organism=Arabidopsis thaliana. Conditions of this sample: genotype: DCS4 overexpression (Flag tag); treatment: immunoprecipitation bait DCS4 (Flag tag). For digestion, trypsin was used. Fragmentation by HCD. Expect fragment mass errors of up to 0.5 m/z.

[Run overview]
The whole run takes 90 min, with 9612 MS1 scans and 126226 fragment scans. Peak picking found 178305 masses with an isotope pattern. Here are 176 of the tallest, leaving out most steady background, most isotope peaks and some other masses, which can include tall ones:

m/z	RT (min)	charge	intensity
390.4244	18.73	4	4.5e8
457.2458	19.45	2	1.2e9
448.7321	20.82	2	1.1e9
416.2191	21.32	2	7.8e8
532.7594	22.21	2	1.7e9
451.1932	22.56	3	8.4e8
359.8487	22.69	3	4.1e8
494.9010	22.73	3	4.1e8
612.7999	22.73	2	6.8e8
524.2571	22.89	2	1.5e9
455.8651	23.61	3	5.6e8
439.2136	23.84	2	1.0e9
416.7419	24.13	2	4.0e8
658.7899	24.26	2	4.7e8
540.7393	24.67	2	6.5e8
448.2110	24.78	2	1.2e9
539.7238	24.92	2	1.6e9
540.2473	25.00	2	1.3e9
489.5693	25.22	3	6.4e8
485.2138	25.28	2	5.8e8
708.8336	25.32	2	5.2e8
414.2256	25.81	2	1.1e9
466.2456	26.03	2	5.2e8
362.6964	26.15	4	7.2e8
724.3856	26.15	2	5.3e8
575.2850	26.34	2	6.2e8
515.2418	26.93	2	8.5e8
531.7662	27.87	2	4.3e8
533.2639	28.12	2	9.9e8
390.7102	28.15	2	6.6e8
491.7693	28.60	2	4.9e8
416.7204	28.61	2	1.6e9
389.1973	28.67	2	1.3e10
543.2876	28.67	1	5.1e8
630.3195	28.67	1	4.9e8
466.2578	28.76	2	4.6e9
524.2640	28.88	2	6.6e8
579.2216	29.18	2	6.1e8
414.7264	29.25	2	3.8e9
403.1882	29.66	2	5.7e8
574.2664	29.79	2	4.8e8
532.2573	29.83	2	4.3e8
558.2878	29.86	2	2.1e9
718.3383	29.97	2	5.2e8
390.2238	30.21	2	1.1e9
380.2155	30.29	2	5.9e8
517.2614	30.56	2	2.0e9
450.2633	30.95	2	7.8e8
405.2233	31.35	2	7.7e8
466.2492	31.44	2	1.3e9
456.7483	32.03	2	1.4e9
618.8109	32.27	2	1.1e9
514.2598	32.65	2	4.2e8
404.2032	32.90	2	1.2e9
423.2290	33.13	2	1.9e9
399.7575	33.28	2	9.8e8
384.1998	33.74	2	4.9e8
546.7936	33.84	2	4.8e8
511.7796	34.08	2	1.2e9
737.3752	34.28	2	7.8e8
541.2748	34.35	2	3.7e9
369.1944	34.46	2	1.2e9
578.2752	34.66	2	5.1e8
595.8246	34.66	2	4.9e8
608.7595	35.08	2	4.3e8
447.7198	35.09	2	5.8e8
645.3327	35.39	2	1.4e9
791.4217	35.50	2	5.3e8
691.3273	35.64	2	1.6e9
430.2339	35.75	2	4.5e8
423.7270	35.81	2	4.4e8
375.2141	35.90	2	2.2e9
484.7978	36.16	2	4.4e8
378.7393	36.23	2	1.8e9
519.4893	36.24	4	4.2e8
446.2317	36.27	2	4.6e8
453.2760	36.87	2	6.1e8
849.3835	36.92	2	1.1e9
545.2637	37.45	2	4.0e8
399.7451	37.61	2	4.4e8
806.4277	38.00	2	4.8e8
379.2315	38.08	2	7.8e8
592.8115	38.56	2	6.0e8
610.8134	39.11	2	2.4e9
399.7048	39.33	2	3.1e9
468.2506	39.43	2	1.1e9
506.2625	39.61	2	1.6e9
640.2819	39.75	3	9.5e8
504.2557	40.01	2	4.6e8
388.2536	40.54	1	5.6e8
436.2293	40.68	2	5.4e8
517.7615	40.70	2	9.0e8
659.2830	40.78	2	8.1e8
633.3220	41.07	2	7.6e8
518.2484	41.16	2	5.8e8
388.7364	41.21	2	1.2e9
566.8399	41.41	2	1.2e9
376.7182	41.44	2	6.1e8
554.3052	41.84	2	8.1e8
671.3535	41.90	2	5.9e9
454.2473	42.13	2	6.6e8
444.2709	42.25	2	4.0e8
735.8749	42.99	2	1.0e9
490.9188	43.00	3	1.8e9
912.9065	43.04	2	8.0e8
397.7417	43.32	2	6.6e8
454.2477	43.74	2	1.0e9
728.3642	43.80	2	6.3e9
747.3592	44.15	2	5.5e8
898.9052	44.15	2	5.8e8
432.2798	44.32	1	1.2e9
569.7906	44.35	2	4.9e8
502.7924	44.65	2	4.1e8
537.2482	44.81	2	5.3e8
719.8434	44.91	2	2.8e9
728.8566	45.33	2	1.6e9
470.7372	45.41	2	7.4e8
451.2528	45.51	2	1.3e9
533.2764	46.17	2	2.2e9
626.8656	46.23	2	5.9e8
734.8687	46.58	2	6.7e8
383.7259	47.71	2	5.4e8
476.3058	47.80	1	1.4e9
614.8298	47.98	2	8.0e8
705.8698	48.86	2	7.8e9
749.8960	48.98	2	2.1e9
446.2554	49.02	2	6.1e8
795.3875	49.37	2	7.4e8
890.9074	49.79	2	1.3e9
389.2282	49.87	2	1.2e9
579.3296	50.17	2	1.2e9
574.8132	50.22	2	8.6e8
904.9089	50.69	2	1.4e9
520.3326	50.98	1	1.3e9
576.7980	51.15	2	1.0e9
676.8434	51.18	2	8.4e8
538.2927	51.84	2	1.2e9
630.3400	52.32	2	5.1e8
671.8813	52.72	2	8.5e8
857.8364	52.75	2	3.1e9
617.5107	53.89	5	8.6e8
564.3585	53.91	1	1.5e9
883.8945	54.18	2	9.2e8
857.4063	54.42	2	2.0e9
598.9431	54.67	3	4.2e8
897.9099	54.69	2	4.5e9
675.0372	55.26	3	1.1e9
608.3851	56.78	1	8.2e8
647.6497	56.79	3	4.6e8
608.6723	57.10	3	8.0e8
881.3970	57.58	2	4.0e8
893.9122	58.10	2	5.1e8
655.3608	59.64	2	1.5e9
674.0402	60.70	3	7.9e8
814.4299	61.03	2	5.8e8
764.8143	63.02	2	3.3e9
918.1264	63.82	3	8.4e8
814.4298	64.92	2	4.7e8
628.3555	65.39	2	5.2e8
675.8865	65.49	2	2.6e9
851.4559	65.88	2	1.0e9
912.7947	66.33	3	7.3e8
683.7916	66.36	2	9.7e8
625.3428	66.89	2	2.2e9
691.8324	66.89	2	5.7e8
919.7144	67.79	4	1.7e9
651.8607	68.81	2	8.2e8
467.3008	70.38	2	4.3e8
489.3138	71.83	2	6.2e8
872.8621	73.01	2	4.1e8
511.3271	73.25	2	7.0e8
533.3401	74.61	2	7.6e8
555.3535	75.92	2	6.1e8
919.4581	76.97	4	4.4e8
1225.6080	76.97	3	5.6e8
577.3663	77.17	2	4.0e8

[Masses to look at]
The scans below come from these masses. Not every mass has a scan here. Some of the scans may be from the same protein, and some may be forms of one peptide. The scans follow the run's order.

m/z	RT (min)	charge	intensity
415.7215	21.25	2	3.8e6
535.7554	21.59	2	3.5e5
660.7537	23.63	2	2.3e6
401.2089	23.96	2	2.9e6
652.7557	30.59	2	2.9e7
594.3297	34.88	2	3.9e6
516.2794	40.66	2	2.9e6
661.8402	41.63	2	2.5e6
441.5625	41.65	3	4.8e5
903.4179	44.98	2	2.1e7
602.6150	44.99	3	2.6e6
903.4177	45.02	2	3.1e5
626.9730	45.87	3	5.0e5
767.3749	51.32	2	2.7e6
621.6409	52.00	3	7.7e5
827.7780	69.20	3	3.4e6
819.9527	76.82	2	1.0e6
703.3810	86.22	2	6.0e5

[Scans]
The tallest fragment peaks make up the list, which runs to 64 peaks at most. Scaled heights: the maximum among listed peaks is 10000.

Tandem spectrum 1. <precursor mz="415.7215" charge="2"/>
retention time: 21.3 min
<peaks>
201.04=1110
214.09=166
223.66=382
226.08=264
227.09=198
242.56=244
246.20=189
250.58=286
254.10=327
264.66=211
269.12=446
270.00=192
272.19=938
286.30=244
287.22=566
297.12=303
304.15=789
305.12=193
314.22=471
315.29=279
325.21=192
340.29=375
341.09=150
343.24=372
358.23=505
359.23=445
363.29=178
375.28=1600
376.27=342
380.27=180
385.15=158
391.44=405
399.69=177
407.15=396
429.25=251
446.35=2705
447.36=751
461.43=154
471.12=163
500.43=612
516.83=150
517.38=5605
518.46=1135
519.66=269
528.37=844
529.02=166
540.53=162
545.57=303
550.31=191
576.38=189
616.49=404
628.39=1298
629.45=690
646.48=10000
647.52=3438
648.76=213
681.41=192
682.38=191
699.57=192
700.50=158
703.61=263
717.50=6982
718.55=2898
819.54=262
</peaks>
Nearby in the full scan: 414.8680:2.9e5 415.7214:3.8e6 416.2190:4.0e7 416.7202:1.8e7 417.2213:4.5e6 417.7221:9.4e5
Marked peaks: 287.22 (y2-NH3+), 304.15 (y2+), 314.22 (b3+), 358.23 (y3-NH3+), 375.28 (y3+), 376.27 (y3+ iso1), 429.25 (y4-NH3+), 446.35 (y4+), 447.36 (y4+ iso1), 500.43 (y5-NH3+), 517.38 (y5+), 518.46 (y5+ iso1), 628.39 (y6-H2O+ or a7+), 646.48 (y6+), 647.52 (y6+ iso1), 717.50 (y7+), 718.55 (y7+ iso1)
Candidate sequences:
- LAEAAAER	high
Source protein: Serine/threonine protein phosphatase 2A 57 kDa regulatory subunit B' beta isoform (B'BETA, O04376)

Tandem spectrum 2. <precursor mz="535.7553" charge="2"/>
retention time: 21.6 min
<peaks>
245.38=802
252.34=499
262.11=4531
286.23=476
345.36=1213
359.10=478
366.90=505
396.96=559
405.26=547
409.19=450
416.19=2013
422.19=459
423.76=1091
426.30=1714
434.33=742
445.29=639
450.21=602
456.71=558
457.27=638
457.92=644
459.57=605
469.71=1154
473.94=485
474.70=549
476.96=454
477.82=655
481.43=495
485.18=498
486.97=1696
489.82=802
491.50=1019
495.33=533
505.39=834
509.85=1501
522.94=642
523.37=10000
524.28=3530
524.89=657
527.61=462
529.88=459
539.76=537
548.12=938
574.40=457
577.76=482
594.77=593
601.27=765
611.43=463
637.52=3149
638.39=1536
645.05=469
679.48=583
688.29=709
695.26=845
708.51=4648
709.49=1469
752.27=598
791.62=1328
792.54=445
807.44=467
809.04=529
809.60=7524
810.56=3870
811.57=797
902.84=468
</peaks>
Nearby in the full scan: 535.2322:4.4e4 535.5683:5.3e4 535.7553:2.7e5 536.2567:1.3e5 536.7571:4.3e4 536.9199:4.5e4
Marked peaks: 262.11 (b2+), 345.36 (b3-H2O+), 416.19 (b4-H2O+), 426.30 (y4+), 434.33 (b4+), 505.39 (y5-H2O+), 523.37 (y5+), 524.28 (y5+ iso1), 548.12 (b5+), 637.52 (y6+), 638.39 (y6+ iso1), 708.51 (y7+), 709.49 (y7+ iso1), 791.62 (y8-H2O+), 809.60 (y8+), 810.56 (y8+ iso1)
Candidate sequences:
- NM(ox)TANPPGPR	high
Source protein: Aconitate hydratase 2, mitochondrial (ACO2, Q94A28)

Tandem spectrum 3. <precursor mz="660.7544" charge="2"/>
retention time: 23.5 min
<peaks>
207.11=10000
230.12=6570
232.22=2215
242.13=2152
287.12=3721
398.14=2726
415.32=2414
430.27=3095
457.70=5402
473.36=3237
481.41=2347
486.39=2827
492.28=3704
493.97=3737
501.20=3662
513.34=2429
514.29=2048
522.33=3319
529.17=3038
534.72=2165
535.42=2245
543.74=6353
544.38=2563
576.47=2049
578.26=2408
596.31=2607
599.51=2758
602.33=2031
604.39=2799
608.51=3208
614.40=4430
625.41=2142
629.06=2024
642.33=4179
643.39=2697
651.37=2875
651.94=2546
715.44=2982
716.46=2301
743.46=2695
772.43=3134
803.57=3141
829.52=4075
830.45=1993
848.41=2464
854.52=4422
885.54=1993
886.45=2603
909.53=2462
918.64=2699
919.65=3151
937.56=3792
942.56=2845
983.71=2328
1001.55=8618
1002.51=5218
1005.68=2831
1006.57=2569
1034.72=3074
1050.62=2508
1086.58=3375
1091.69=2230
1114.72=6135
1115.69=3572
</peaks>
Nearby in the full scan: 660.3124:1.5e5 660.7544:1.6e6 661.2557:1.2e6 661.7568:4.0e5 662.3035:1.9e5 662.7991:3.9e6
Marked peaks: 207.11 (y2+), 230.12 (b3+), 287.12 (b4+), 473.36 (b6+), 602.33 (b7+), 604.39 (y5+), 651.94 (parent-H2O++), 848.41 (y7+), 854.52 (b9+), 1001.55 (b10+), 1002.51 (b10+ iso1), 1034.72 (y9+), 1091.69 (y10+), 1114.72 (b11+), 1115.69 (b11+ iso1)
Candidate sequences:
- DGGGGEEDHM(ox)ITS	high
Source protein: Serine/threonine protein phosphatase 2A 57 kDa regulatory subunit B' beta isoform (B'BETA, O04376)

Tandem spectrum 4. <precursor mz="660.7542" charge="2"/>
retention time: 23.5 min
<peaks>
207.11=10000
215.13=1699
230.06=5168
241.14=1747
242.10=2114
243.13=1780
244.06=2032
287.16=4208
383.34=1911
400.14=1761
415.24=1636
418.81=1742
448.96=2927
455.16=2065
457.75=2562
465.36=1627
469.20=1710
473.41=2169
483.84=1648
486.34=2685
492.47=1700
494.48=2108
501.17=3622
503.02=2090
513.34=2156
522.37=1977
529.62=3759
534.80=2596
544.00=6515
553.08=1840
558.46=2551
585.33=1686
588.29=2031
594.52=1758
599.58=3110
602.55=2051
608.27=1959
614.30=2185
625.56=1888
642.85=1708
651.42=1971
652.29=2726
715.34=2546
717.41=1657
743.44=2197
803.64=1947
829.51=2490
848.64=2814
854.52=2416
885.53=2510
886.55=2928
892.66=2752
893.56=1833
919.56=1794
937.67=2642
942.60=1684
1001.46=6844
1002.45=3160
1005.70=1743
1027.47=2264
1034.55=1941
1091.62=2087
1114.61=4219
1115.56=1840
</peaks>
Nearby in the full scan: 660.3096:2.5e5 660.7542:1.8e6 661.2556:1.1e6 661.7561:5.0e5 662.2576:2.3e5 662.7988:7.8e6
The same precursor as scan 3 and at about the same time. Shared peaks include that scan's b6+, b9+, b10+, b11+, y2+, y7+, y9+ and y10+.
Marked peaks: 207.11 (y2+), 230.06 (b3+), 287.16 (b4+), 473.41 (b6+), 501.17 (b10++), 717.41 (b8+), 848.64 (y7+), 854.52 (b9+), 1001.46 (b10+), 1002.45 (b10+ iso1), 1034.55 (y9+), 1091.62 (y10+), 1114.61 (b11+), 1115.56 (b11+ iso1)
Candidate sequences:
- DGGGGEEDHM(ox)ITS	high
Source protein: Serine/threonine protein phosphatase 2A 57 kDa regulatory subunit B' beta isoform (B'BETA, O04376)

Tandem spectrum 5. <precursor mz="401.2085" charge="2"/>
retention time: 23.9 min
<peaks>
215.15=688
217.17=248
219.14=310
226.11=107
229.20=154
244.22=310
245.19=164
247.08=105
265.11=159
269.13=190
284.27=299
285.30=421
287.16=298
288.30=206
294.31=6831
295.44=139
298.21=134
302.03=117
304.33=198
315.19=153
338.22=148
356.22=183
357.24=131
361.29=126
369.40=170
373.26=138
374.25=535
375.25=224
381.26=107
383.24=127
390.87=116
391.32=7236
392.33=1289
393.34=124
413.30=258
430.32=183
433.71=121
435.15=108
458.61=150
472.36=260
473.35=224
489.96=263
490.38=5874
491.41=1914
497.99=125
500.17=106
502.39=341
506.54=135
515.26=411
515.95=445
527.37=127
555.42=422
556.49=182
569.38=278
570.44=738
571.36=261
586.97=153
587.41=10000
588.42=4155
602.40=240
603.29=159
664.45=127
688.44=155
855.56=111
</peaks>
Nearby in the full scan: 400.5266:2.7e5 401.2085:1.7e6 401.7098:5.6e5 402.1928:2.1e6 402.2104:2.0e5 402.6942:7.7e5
Marked peaks: 215.15 (b2+), 284.27 (a3+), 287.16 (y2-NH3+), 294.31 (y5++ or b3-H2O+), 374.25 (y3-NH3+), 391.32 (y3+), 472.36 (y4-H2O+), 490.38 (y4+), 491.41 (y4+ iso1), 569.38 (y5-H2O+), 570.44 (y5-NH3+), 571.36 (y5-NH3+ iso1), 587.41 (y5+), 588.42 (y5+ iso1)
Candidate sequences:
- DVPVSER	medium
Source protein: Serine/threonine protein phosphatase 2A 57 kDa regulatory subunit B' beta isoform (B'BETA, O04376), if the peptide is right

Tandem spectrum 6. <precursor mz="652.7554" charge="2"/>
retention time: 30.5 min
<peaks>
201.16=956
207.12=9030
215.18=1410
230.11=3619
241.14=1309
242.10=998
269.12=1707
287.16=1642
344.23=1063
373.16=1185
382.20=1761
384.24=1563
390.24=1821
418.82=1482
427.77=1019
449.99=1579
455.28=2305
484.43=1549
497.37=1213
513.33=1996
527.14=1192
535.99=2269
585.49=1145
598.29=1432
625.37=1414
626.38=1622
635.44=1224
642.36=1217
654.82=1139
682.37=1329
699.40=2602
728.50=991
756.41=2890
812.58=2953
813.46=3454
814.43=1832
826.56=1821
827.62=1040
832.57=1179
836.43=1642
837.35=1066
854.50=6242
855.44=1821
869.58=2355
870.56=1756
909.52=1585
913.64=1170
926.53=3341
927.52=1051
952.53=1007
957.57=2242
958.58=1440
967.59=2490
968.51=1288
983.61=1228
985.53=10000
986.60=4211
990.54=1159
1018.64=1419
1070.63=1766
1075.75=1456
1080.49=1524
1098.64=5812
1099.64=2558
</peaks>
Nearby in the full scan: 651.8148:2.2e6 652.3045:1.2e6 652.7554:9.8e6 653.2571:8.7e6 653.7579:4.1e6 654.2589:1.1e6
Relative to scan 4, the neutral mass is about 16.00 Da lighter. The peaks in common include scan 4's b3+, b4+, b9+ and y2+. Moved by the same mass: that scan's b10+ to 985.53, b11+ to 1098.64, y7+ to 832.57, y9+ to 1018.64, y10+ to 1075.75.
Marked peaks: 207.12 (y2+), 230.11 (b3+), 269.12 (b4-H2O+), 287.16 (b4+), 344.23 (b5+), 455.28 (b6-H2O+), 699.40 (b8-H2O+), 832.57 (y7+), 836.43 (b9-H2O+), 837.35 (b9-H2O+ iso1), 854.50 (b9+), 855.44 (b9+ iso1), 985.53 (b10+), 986.60 (b10+ iso1), 1018.64 (y9+), 1075.75 (y10+), 1080.49 (b11-H2O+), 1098.64 (b11+), 1099.64 (b11+ iso1)
Candidate sequences:
- DGGGGEEDHMITS	high
Source protein: Serine/threonine protein phosphatase 2A 57 kDa regulatory subunit B' beta isoform (B'BETA, O04376)

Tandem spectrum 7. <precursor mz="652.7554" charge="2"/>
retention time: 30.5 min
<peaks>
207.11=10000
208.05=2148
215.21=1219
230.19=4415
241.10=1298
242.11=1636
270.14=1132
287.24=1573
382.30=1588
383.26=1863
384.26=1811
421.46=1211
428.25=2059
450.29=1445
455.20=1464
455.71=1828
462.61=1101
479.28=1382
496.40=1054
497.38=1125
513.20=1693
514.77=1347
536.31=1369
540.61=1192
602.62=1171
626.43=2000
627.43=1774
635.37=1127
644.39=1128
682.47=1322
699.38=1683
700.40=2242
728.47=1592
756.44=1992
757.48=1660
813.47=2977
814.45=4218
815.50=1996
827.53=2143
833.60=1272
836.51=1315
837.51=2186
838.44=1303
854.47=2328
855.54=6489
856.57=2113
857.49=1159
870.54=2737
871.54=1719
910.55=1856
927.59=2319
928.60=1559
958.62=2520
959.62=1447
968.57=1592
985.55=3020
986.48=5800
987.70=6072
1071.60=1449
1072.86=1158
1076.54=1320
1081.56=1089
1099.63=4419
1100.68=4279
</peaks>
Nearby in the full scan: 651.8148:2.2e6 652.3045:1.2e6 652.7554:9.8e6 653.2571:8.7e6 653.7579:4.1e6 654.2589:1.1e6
The same precursor as scan 6 and at about the same time. The peaks in common include scan 6's b3+, b4+, b9+, b10+ and y2+.
Marked peaks: 207.11 (y2+), 230.19 (b3+), 287.24 (b4+), 455.20 (b6-H2O+), 699.38 (b8-H2O+), 854.47 (b9+), 985.55 (b10+)
Candidate sequences:
- DGGGGEEDHMITS	fairly high
Source protein: Serine/threonine protein phosphatase 2A 57 kDa regulatory subunit B' beta isoform (B'BETA, O04376)

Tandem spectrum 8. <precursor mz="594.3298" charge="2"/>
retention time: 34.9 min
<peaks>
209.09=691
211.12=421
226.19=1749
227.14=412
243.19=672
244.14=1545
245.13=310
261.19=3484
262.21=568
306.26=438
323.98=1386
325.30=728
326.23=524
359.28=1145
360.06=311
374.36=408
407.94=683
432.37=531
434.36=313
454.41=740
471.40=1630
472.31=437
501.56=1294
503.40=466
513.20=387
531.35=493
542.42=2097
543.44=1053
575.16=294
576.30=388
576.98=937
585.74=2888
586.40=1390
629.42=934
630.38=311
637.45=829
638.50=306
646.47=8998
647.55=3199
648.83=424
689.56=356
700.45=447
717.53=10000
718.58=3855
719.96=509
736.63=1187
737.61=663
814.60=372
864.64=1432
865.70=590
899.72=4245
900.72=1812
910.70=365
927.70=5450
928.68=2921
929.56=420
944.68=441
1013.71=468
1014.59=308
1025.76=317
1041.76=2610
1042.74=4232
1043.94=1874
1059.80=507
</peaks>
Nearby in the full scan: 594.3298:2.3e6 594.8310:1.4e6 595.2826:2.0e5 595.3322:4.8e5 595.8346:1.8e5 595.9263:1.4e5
Marked peaks: 243.19 (y2-H2O+), 261.19 (y2+), 323.98 (b5++), 359.28 (b6++), 374.36 (y3+), 432.37 (b3+), 454.41 (y4-NH3+), 471.40 (y4+), 472.31 (y4+ iso1), 503.40 (a4+), 531.35 (b4+), 542.42 (y5+), 585.74 (parent-H2O++), 629.42 (b5-NH3+), 630.38 (b5-NH3+ iso1), 646.47 (b5+), 647.55 (b5+ iso1), 700.45 (b6-NH3+), 717.53 (b6+), 718.58 (b6+ iso1), 814.60 (b7+), 910.70 (b8-NH3+), 927.70 (b8+), 928.68 (b8+ iso1), 1041.76 (b9+)
Candidate sequences:
- RFQVDAPLNK	high
Source protein: 12-oxophytodienoate reductase 1 (OPR1, Q8LAH7)

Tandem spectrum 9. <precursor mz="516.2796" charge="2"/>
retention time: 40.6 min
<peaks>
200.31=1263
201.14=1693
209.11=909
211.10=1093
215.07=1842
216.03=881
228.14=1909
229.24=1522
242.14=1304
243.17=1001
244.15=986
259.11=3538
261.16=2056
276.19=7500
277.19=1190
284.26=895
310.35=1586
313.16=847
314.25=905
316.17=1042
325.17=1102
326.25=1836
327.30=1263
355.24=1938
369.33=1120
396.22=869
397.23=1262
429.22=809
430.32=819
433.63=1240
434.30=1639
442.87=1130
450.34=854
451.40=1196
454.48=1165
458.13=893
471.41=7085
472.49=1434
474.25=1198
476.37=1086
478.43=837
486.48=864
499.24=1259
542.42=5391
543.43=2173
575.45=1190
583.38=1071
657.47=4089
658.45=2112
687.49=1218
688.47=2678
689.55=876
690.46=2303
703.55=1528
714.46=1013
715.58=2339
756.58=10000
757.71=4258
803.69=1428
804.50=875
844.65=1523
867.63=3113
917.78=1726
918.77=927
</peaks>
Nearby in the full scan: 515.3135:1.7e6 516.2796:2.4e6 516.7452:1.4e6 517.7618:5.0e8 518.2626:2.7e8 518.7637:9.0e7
Relative to scan 8, this peptide measures about 156.10 Da lighter. The peaks in common include scan 8's y2+, y4+ and y5+. Shifted by that mass: scan 8's b3+ to 276.19 (b2+ here).
Marked peaks: 261.16 (y2+), 276.19 (b2+), 442.87 (y8++), 471.41 (y4+), 472.49 (y4+ iso1), 542.42 (y5+), 543.43 (y5+ iso1), 657.47 (y6+), 756.58 (y7+), 757.71 (y7+ iso1), 867.63 (b8-H2O+ or y8-NH3+)
Candidate sequences:
- FQVDAPLNK	high
Source protein: 12-oxophytodienoate reductase 1 (OPR1, Q8LAH7)

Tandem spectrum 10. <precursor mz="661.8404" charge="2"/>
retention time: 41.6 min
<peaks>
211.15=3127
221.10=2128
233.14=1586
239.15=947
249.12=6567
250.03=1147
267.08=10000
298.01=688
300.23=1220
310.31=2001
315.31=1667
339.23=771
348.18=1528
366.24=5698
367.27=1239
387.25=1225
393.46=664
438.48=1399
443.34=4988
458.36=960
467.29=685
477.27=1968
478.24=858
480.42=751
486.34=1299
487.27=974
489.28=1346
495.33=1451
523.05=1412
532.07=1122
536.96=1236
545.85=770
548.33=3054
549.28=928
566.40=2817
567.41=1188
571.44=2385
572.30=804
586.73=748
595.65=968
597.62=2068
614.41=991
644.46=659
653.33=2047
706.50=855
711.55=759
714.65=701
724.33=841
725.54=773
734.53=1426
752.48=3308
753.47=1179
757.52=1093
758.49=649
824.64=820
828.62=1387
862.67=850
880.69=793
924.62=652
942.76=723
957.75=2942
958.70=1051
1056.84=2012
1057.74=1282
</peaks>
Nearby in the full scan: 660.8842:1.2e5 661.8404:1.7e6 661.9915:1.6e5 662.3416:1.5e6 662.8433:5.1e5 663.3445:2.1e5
Marked peaks: 233.14 (y2+), 239.15 (a2+), 249.12 (b2-H2O+), 267.08 (b2+), 348.18 (b3-H2O+), 366.24 (b3+), 367.27 (b3+ iso1), 443.34 (y4+), 467.29 (a4+), 477.27 (b4-H2O+), 478.24 (b4-H2O+ iso1), 495.33 (b4+), 545.85 (b9++), 548.33 (b5-H2O+), 549.28 (b5-H2O+ iso1), 566.40 (b5+), 567.41 (b5+ iso1), 571.44 (y5+), 572.30 (y5+ iso1), 597.62 (y10++), 752.48 (b6+), 753.47 (b6+ iso1), 757.52 (y6+), 758.49 (y6+ iso1), 828.62 (y7+), 880.69 (b7+), 957.75 (y8+), 958.70 (y8+ iso1)
Candidate sequences:
- EHVEAWKPIVD	high
Source protein: 12-oxophytodienoate reductase 1 (OPR1, Q8LAH7) (or a close relative)

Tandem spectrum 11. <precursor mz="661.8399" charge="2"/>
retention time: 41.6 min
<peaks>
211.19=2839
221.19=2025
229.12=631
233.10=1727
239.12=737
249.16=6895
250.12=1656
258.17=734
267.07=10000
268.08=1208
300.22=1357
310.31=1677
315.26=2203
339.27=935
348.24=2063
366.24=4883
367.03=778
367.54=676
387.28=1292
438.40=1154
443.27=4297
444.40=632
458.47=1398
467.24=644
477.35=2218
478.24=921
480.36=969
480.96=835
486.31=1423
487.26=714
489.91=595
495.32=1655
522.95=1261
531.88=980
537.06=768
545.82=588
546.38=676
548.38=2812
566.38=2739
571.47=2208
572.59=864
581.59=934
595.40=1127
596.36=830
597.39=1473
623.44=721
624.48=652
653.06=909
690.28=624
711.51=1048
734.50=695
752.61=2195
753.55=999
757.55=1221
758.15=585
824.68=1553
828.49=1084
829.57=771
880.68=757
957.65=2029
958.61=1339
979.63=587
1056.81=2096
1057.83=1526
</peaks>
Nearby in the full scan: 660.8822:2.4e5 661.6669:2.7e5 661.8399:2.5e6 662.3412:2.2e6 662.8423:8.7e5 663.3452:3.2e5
Same precursor as scan 10 and at about the same time. Recurring here: that scan's b7+, y2+, y4+, y5+, y6+, y7+, y8+ and y10++.
Marked peaks: 233.10 (y2+), 239.12 (a2+), 249.16 (b2-H2O+), 267.07 (b2+), 348.24 (b3-H2O+), 366.24 (b3+), 443.27 (y4+), 444.40 (y4+ iso1), 467.24 (a4+), 477.35 (b4-H2O+), 478.24 (b4-H2O+ iso1), 495.32 (b4+), 548.38 (b5-H2O+), 566.38 (b5+), 571.47 (y5+), 572.59 (y5+ iso1), 597.39 (y10++), 653.06 (parent-H2O++), 734.50 (b6-H2O+), 752.61 (b6+), 753.55 (b6+ iso1), 757.55 (y6+), 828.49 (y7+), 880.68 (b7+), 957.65 (y8+), 958.61 (y8+ iso1), 1056.81 (y9+), 1057.83 (y9+ iso1)
Candidate sequences:
- EHVEAWKPIVD	high
Source protein: 12-oxophytodienoate reductase 1 (OPR1, Q8LAH7) (or a close relative)

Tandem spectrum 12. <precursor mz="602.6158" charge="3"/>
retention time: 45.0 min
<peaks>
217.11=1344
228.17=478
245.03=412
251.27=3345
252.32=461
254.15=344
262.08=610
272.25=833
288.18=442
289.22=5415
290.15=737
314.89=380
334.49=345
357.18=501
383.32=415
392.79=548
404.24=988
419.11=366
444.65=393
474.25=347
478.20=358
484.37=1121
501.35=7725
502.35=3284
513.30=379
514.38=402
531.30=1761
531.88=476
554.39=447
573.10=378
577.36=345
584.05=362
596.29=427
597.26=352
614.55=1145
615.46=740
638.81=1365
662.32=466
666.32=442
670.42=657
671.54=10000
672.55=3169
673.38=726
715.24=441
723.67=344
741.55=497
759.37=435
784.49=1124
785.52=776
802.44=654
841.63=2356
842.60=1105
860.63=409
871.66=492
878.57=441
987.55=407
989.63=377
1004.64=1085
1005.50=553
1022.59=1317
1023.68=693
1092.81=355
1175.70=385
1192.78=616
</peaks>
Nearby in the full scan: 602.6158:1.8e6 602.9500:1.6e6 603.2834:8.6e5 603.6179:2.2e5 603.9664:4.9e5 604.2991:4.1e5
Marked peaks: 217.11 (b2+), 251.27 (y4++), 272.25 (y2-NH3+), 288.18 (b3+), 289.22 (y2+), 404.24 (y3+), 484.37 (y4-NH3+), 501.35 (y4+), 502.35 (y4+ iso1), 513.30 (b5-H2O+), 514.38 (b5-NH3+), 531.30 (b5+), 614.55 (y5+), 638.81 (y12++), 671.54 (y6+), 672.55 (y6+ iso1), 784.49 (y7+), 802.44 (b8+), 841.63 (y8+), 842.60 (y8+ iso1), 987.55 (y9-NH3+), 1004.64 (y9+), 1022.59 (b10+), 1023.68 (b10+ iso1)
Candidate sequences:
- SEANEPSSYGIGLPDNR	high
Source protein: Serine/threonine protein phosphatase 2A 57 kDa regulatory subunit B' beta isoform (B'BETA, O04376)

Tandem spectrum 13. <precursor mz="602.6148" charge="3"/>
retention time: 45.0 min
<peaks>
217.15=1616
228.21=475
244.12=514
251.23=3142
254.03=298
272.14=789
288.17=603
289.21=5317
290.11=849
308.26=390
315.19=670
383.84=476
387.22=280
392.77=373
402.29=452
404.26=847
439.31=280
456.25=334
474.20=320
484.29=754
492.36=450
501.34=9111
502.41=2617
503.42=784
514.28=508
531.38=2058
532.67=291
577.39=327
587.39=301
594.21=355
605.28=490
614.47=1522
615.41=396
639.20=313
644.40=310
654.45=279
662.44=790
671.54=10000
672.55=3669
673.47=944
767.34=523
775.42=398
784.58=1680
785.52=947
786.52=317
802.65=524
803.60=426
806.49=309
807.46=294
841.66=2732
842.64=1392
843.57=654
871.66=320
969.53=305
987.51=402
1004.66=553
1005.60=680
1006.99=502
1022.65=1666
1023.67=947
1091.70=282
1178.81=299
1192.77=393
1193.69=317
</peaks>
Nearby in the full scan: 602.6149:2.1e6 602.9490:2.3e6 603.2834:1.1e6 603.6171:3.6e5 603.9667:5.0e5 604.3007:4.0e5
Same precursor as scan 12 and at about the same time. Recurring here: scan 12's y3+, y4+, y4++, y5+, y6+, y7+, y8+ and y9+.
Marked peaks: 217.15 (b2+), 251.23 (y4++), 288.17 (b3+), 289.21 (y2+), 402.29 (b4+), 404.26 (y3+), 501.34 (y4+), 502.41 (y4+ iso1), 514.28 (b5-NH3+), 531.38 (b5+), 614.47 (y5+), 615.41 (y5+ iso1), 654.45 (y6-NH3+), 671.54 (y6+), 672.55 (y6+ iso1), 784.58 (y7+), 785.52 (y7+ iso1), 802.65 (b8+), 841.66 (y8+), 842.64 (y8+ iso1), 1004.66 (y9+), 1022.65 (b10+), 1023.67 (b10+ iso1), 1091.70 (y10+), 1178.81 (y11+), 1192.77 (b12+), 1193.69 (b12+ iso1)
Candidate sequences:
- SEANEPSSYGIGLPDNR	high
Source protein: Serine/threonine protein phosphatase 2A 57 kDa regulatory subunit B' beta isoform (B'BETA, O04376)

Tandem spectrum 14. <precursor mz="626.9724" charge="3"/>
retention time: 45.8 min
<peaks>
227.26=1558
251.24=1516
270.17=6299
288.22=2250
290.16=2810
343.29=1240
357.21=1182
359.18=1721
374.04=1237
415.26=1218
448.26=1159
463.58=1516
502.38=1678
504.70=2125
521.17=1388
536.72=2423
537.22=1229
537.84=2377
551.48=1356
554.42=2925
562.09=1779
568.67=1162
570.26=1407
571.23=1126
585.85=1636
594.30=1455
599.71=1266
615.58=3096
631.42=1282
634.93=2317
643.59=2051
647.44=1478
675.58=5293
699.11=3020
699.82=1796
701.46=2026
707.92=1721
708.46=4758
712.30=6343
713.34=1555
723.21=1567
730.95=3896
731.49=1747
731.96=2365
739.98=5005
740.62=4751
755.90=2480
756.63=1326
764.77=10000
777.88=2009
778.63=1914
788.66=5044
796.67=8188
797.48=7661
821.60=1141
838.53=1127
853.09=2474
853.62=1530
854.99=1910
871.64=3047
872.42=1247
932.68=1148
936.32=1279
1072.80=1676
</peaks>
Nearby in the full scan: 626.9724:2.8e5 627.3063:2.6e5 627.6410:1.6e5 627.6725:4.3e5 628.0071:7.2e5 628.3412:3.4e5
Marked peaks: 270.17 (b3-H2O+), 288.22 (b3+), 343.29 (y3+), 554.42 (y6+), 675.58 (y12++), 701.46 (y7+), 739.98 (y13++), 788.66 (y8+), 796.67 (y14++), 853.09 (y15++)
Candidate sequences:
- SSLLEYNHM(ox)SFGGPPVK	high
Source protein: NusB/RsmB/TIM44 domain-containing protein (At4g26370, A0A654FSY8)

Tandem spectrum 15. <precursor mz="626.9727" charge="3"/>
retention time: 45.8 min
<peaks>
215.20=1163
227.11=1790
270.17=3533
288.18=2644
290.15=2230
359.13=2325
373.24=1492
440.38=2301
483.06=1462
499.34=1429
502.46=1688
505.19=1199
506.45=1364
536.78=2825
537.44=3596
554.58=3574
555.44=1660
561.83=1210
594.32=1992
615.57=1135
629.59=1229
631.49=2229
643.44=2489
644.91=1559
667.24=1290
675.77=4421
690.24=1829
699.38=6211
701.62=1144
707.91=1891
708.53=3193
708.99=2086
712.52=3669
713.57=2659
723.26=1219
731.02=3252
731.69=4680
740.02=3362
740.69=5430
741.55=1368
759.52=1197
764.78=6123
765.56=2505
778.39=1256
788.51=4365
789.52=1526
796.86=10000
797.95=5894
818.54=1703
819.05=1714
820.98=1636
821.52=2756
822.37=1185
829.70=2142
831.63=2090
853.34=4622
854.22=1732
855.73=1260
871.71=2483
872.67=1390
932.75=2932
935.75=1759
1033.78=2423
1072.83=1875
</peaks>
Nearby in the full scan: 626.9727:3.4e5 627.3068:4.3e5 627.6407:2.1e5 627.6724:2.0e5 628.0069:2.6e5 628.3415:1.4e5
The same precursor as scan 14 and at about the same time. Recurring here: scan 14's b3+, y6+, y7+, y8+, y12++, y13++, y14++ and y15++.
Marked peaks: 270.17 (b3-H2O+), 288.18 (b3+), 440.38 (y4+), 536.78 (y10++), 554.58 (y6+), 555.44 (y6+ iso1), 675.77 (y12++), 701.62 (y7+), 740.02 (y13++), 788.51 (y8+), 789.52 (y8+ iso1), 796.86 (y14++), 853.34 (y15++)
Candidate sequences:
- SSLLEYNHM(ox)SFGGPPVK	high
Source protein: NusB/RsmB/TIM44 domain-containing protein (At4g26370, A0A654FSY8)

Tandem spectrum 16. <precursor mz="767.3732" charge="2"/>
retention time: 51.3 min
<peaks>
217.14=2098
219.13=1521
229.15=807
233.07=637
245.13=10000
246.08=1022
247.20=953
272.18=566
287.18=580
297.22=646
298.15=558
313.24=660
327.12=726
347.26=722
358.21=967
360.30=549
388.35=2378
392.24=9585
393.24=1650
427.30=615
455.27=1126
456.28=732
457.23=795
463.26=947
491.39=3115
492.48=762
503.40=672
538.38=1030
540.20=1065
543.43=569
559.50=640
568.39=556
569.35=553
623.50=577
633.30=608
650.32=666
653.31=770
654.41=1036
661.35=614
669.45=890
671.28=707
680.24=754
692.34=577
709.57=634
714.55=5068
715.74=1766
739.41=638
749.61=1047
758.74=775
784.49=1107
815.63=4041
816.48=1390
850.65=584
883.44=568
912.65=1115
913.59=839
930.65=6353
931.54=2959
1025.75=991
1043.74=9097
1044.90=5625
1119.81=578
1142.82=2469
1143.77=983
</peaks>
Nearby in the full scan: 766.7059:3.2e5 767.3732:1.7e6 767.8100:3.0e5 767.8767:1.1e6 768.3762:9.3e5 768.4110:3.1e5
Marked peaks: 217.14 (a2+), 245.13 (b2+), 388.35 (y4+), 392.24 (b3+), 393.24 (b3+ iso1), 491.39 (b4+), 492.48 (b4+ iso1), 503.40 (y5+), 714.55 (y7+), 715.74 (y7+ iso1), 815.63 (y8+), 816.48 (y8+ iso1), 912.65 (y9-H2O+), 930.65 (y9+), 931.54 (y9+ iso1), 1025.75 (y10-H2O+), 1043.74 (y10+), 1044.90 (y10+ iso1), 1142.82 (y11+), 1143.77 (y11+ iso1)
Candidate sequences:
- DEFVIDTPNDGAIK	high
Source protein: Acyl-coenzyme A oxidase 2, peroxisomal (ACX2, O65201)

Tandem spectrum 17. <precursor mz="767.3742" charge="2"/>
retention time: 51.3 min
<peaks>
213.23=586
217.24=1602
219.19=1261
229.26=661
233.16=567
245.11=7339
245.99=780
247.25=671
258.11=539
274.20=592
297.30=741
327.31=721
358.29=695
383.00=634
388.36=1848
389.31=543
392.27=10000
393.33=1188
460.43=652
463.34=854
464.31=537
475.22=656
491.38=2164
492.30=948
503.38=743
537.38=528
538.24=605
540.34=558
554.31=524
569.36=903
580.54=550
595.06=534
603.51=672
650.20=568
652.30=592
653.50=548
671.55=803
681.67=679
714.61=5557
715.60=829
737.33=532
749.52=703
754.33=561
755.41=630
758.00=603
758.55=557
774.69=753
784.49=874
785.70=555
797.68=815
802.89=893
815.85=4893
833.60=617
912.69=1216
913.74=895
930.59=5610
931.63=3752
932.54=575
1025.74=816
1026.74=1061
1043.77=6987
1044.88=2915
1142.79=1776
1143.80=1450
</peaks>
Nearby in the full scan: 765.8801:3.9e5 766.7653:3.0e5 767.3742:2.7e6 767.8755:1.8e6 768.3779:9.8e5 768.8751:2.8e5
Same precursor as scan 16 and at about the same time. Recurring here: that scan's b4+, y4+, y5+, y7+, y8+, y9+, y10+ and y11+.
Marked peaks: 217.24 (a2+), 245.11 (b2+), 388.36 (y4+), 389.31 (y4+ iso1), 392.27 (b3+), 393.33 (b3+ iso1), 463.34 (a4+), 491.38 (b4+), 492.30 (b4+ iso1), 503.38 (y5+), 714.61 (y7+), 715.60 (y7+ iso1), 758.55 (parent-H2O++), 797.68 (y8-H2O+), 815.85 (y8+), 912.69 (y9-H2O+), 913.74 (y9-H2O+ iso1), 930.59 (y9+), 931.63 (y9+ iso1), 1025.74 (y10-H2O+), 1026.74 (y10-NH3+), 1043.77 (y10+), 1044.88 (y10+ iso1), 1142.79 (y11+), 1143.80 (y11+ iso1)
Candidate sequences:
- DEFVIDTPNDGAIK	high
Source protein: Acyl-coenzyme A oxidase 2, peroxisomal (ACX2, O65201)

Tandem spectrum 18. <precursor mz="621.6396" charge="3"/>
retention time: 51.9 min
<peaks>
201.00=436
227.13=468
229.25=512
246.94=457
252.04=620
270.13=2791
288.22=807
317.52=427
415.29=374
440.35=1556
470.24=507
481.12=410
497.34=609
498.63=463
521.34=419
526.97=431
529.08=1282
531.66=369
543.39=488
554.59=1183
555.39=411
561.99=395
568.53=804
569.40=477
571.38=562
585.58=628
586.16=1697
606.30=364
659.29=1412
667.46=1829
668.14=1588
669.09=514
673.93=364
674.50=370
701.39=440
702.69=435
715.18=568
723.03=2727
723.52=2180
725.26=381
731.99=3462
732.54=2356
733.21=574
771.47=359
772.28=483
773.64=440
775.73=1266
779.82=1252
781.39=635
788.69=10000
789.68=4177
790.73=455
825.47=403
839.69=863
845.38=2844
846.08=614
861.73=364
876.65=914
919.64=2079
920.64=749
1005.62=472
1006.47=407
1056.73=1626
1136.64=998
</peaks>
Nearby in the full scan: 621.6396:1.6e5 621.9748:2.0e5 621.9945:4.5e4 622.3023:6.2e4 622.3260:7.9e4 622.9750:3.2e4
Compared with scan 14, this peptide measures about 16.00 Da lighter. Shared peaks include scan 14's b3+ and y6+. Shifted by that mass, divided by the ion's charge: scan 14's y12++ to 667.46, y13++ to 731.99, y15++ to 845.38.
Marked peaks: 288.22 (b3+), 440.35 (y4+), 497.34 (y5+), 529.08 (y10++), 554.59 (y6+), 586.16 (y11++), 667.46 (y12++), 723.03 (y13-H2O++), 731.99 (y13++), 788.69 (y14++ or y8+), 845.38 (y15++), 919.64 (y9+), 920.64 (y9+ iso1), 1056.73 (y10+)
Candidate sequences:
- SSLLEYNHMSFGGPPVK	high
Source protein: NusB/RsmB/TIM44 domain-containing protein (At4g26370, A0A654FSY8)

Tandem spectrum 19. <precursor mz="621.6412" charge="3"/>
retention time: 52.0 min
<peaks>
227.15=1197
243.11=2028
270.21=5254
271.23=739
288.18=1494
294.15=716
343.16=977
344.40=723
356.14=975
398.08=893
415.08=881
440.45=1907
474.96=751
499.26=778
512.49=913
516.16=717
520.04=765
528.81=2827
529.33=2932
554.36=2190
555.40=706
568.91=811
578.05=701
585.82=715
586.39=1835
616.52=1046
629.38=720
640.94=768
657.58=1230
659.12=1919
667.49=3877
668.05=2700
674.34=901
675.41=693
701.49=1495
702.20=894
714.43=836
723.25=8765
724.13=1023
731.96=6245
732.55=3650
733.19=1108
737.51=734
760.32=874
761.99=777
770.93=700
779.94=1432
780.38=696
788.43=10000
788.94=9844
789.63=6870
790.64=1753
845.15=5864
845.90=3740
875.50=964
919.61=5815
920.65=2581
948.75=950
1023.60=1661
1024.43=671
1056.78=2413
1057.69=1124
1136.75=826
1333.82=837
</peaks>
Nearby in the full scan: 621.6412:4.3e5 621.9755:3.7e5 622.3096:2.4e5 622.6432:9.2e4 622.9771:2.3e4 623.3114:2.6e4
Same precursor as scan 18 and at about the same time. The peaks in common include that scan's y6+, y9+, y10+, y10++, y11++, y12++, y13++ and y15++.
Marked peaks: 270.21 (b3-H2O+), 288.18 (b3+), 343.16 (y3+), 440.45 (y4+), 512.49 (b5-H2O+), 528.81 (y10++), 554.36 (y6+), 555.40 (y6+ iso1), 585.82 (y11++), 667.49 (y12++), 701.49 (y7+), 731.96 (y13++), 788.43 (y8+ or y14++), 845.15 (y15++), 919.61 (y9+), 920.65 (y9+ iso1), 1056.78 (y10+), 1057.69 (y10+ iso1), 1333.82 (y12+)
Candidate sequences:
- SSLLEYNHMSFGGPPVK	high
Source protein: NusB/RsmB/TIM44 domain-containing protein (At4g26370, A0A654FSY8)

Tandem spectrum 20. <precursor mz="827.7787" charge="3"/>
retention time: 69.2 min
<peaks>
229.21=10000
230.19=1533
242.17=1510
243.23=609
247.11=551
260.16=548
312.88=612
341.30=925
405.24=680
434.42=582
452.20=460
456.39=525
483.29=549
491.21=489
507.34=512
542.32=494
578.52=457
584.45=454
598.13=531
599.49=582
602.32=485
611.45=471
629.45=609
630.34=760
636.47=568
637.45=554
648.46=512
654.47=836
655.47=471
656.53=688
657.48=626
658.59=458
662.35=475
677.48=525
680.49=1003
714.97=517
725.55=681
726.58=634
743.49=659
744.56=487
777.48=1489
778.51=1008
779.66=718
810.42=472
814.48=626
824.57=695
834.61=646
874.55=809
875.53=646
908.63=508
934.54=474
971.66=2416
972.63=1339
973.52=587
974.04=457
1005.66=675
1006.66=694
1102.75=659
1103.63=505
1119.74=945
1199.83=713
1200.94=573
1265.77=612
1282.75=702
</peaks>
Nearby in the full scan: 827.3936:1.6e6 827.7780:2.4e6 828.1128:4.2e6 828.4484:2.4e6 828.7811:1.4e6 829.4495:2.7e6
Marked peaks: 229.21 (y2+), 242.17 (b3+), 341.30 (b4+), 542.32 (b6+), 611.45 (b7-H2O+), 629.45 (b7+), 777.48 (y16-H2O++), 908.63 (y9+), 1005.66 (y10+), 1102.75 (y11+), 1103.63 (y11+ iso1), 1199.83 (y12+), 1200.94 (y12+ iso1), 1282.75 (b14+)
Candidate sequences:
- GALVNSSPSPVTATPPPPPLGSVEPL	fairly high
Source protein: Serine/threonine protein phosphatase 2A 57 kDa regulatory subunit B' beta isoform (B'BETA, O04376)

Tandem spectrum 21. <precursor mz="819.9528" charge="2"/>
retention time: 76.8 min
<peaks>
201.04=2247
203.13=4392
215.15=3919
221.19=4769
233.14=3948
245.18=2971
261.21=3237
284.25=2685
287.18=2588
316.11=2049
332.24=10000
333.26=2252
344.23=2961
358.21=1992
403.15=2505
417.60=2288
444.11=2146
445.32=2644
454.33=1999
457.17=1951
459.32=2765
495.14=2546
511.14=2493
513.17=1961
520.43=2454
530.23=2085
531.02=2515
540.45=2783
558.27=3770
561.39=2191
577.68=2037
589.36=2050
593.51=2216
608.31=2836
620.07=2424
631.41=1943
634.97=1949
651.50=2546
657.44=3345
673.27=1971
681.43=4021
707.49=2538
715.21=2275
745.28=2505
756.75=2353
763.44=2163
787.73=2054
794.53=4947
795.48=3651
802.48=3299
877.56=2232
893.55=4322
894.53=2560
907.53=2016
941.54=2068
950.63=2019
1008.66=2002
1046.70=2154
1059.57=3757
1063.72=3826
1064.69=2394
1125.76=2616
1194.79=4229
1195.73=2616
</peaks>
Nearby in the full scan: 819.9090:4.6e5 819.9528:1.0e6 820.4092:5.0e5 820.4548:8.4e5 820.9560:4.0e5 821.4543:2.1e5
Marked peaks: 245.18 (y2+), 284.25 (y3-H2O+), 332.24 (b3+), 445.32 (b4+), 631.41 (b5+), 651.50 (y6+), 877.56 (y8-NH3+), 894.53 (y8+), 1008.66 (y9+), 1194.79 (y10+), 1195.73 (y10+ iso1)
Candidate sequences:
- ALFLWNNEHIVGLI	high
Source protein: Serine/threonine protein phosphatase 2A 57 kDa regulatory subunit B' beta isoform (B'BETA, O04376) (or a close relative)

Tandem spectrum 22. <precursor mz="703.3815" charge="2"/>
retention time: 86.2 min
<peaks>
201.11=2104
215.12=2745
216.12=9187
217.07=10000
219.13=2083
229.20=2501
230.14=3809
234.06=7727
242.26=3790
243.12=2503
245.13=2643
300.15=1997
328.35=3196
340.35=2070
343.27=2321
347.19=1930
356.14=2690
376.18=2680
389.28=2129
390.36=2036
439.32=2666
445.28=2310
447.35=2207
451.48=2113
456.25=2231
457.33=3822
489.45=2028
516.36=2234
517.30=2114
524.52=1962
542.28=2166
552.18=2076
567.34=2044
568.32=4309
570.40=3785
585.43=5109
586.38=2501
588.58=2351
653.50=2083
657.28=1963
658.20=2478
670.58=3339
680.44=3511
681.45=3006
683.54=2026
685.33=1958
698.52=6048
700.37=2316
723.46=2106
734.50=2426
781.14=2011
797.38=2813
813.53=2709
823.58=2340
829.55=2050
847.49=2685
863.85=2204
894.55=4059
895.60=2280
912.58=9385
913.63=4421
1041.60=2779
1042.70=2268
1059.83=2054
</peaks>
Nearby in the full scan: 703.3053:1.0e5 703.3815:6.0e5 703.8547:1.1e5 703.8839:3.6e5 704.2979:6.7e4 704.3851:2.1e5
Marked peaks: 230.14 (b2+), 234.06 (y2+), 343.27 (b3+), 347.19 (y3+), 439.32 (b4-NH3+), 456.25 (b4+), 567.34 (b5-H2O+), 568.32 (b5-NH3+), 585.43 (b5+), 586.38 (b5+ iso1), 680.44 (b6-H2O+), 698.52 (b6+), 797.38 (b7+), 894.55 (b8-H2O+), 895.60 (b8-H2O+ iso1), 912.58 (b8+), 913.63 (b8+ iso1), 1041.60 (b9-H2O+), 1042.70 (b9-H2O+ iso1)
Candidate sequences:
- QTLLELVDFIQS	high
Source protein: Serine/threonine protein phosphatase 2A 57 kDa regulatory subunit B' beta isoform (B'BETA, O04376) (or a close relative)

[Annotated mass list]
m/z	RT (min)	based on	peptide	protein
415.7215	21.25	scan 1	LAEAAAER	B'BETA
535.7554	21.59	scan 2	NM(ox)TANPPGPR	ACO2
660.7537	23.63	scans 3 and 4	DGGGGEEDHM(ox)ITS	B'BETA
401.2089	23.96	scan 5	DVPVSER (uncertain)	B'BETA, if the peptide is right
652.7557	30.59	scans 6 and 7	DGGGGEEDHMITS	B'BETA
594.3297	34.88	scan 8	RFQVDAPLNK	OPR1
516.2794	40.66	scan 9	FQVDAPLNK	OPR1
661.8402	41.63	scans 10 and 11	EHVEAWKPIVD	OPR1 (or a close relative)
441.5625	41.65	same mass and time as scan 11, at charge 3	EHVEAWKPIVD	OPR1 (or a close relative)
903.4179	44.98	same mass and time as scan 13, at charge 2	SEANEPSSYGIGLPDNR	B'BETA
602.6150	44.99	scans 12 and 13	SEANEPSSYGIGLPDNR	B'BETA
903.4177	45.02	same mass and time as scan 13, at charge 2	SEANEPSSYGIGLPDNR	B'BETA
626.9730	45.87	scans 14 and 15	SSLLEYNHM(ox)SFGGPPVK	NusB/RsmB/TIM44 domain-containing protein (A0A654FSY8)
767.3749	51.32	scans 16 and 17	DEFVIDTPNDGAIK	ACX2
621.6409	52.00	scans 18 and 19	SSLLEYNHMSFGGPPVK	NusB/RsmB/TIM44 domain-containing protein (A0A654FSY8)
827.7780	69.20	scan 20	GALVNSSPSPVTATPPPPPLGSVEPL	B'BETA
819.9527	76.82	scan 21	ALFLWNNEHIVGLI	B'BETA (or a close relative)
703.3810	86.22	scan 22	QTLLELVDFIQS	B'BETA (or a close relative)

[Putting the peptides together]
- Scans 1, 3, 4, 6, 7, 12, 13, 20, 21 and 22: 6 peptides of Serine/threonine protein phosphatase 2A 57 kDa regulatory subunit B' beta isoform (B'BETA, O04376). These scans cover residues 16-32, 47-72, 115-126, 392-405 and 479-499 of its 499 residues. 2 of the peptides could also come from a close relative. Scan 5 may belong here too.
- Scans 8, 9, 10 and 11: 3 peptides of 12-oxophytodienoate reductase 1 (OPR1, Q8LAH7). These scans cover residues 84-94 and 338-347 of its 372 residues. 1 of the peptides could also come from a close relative.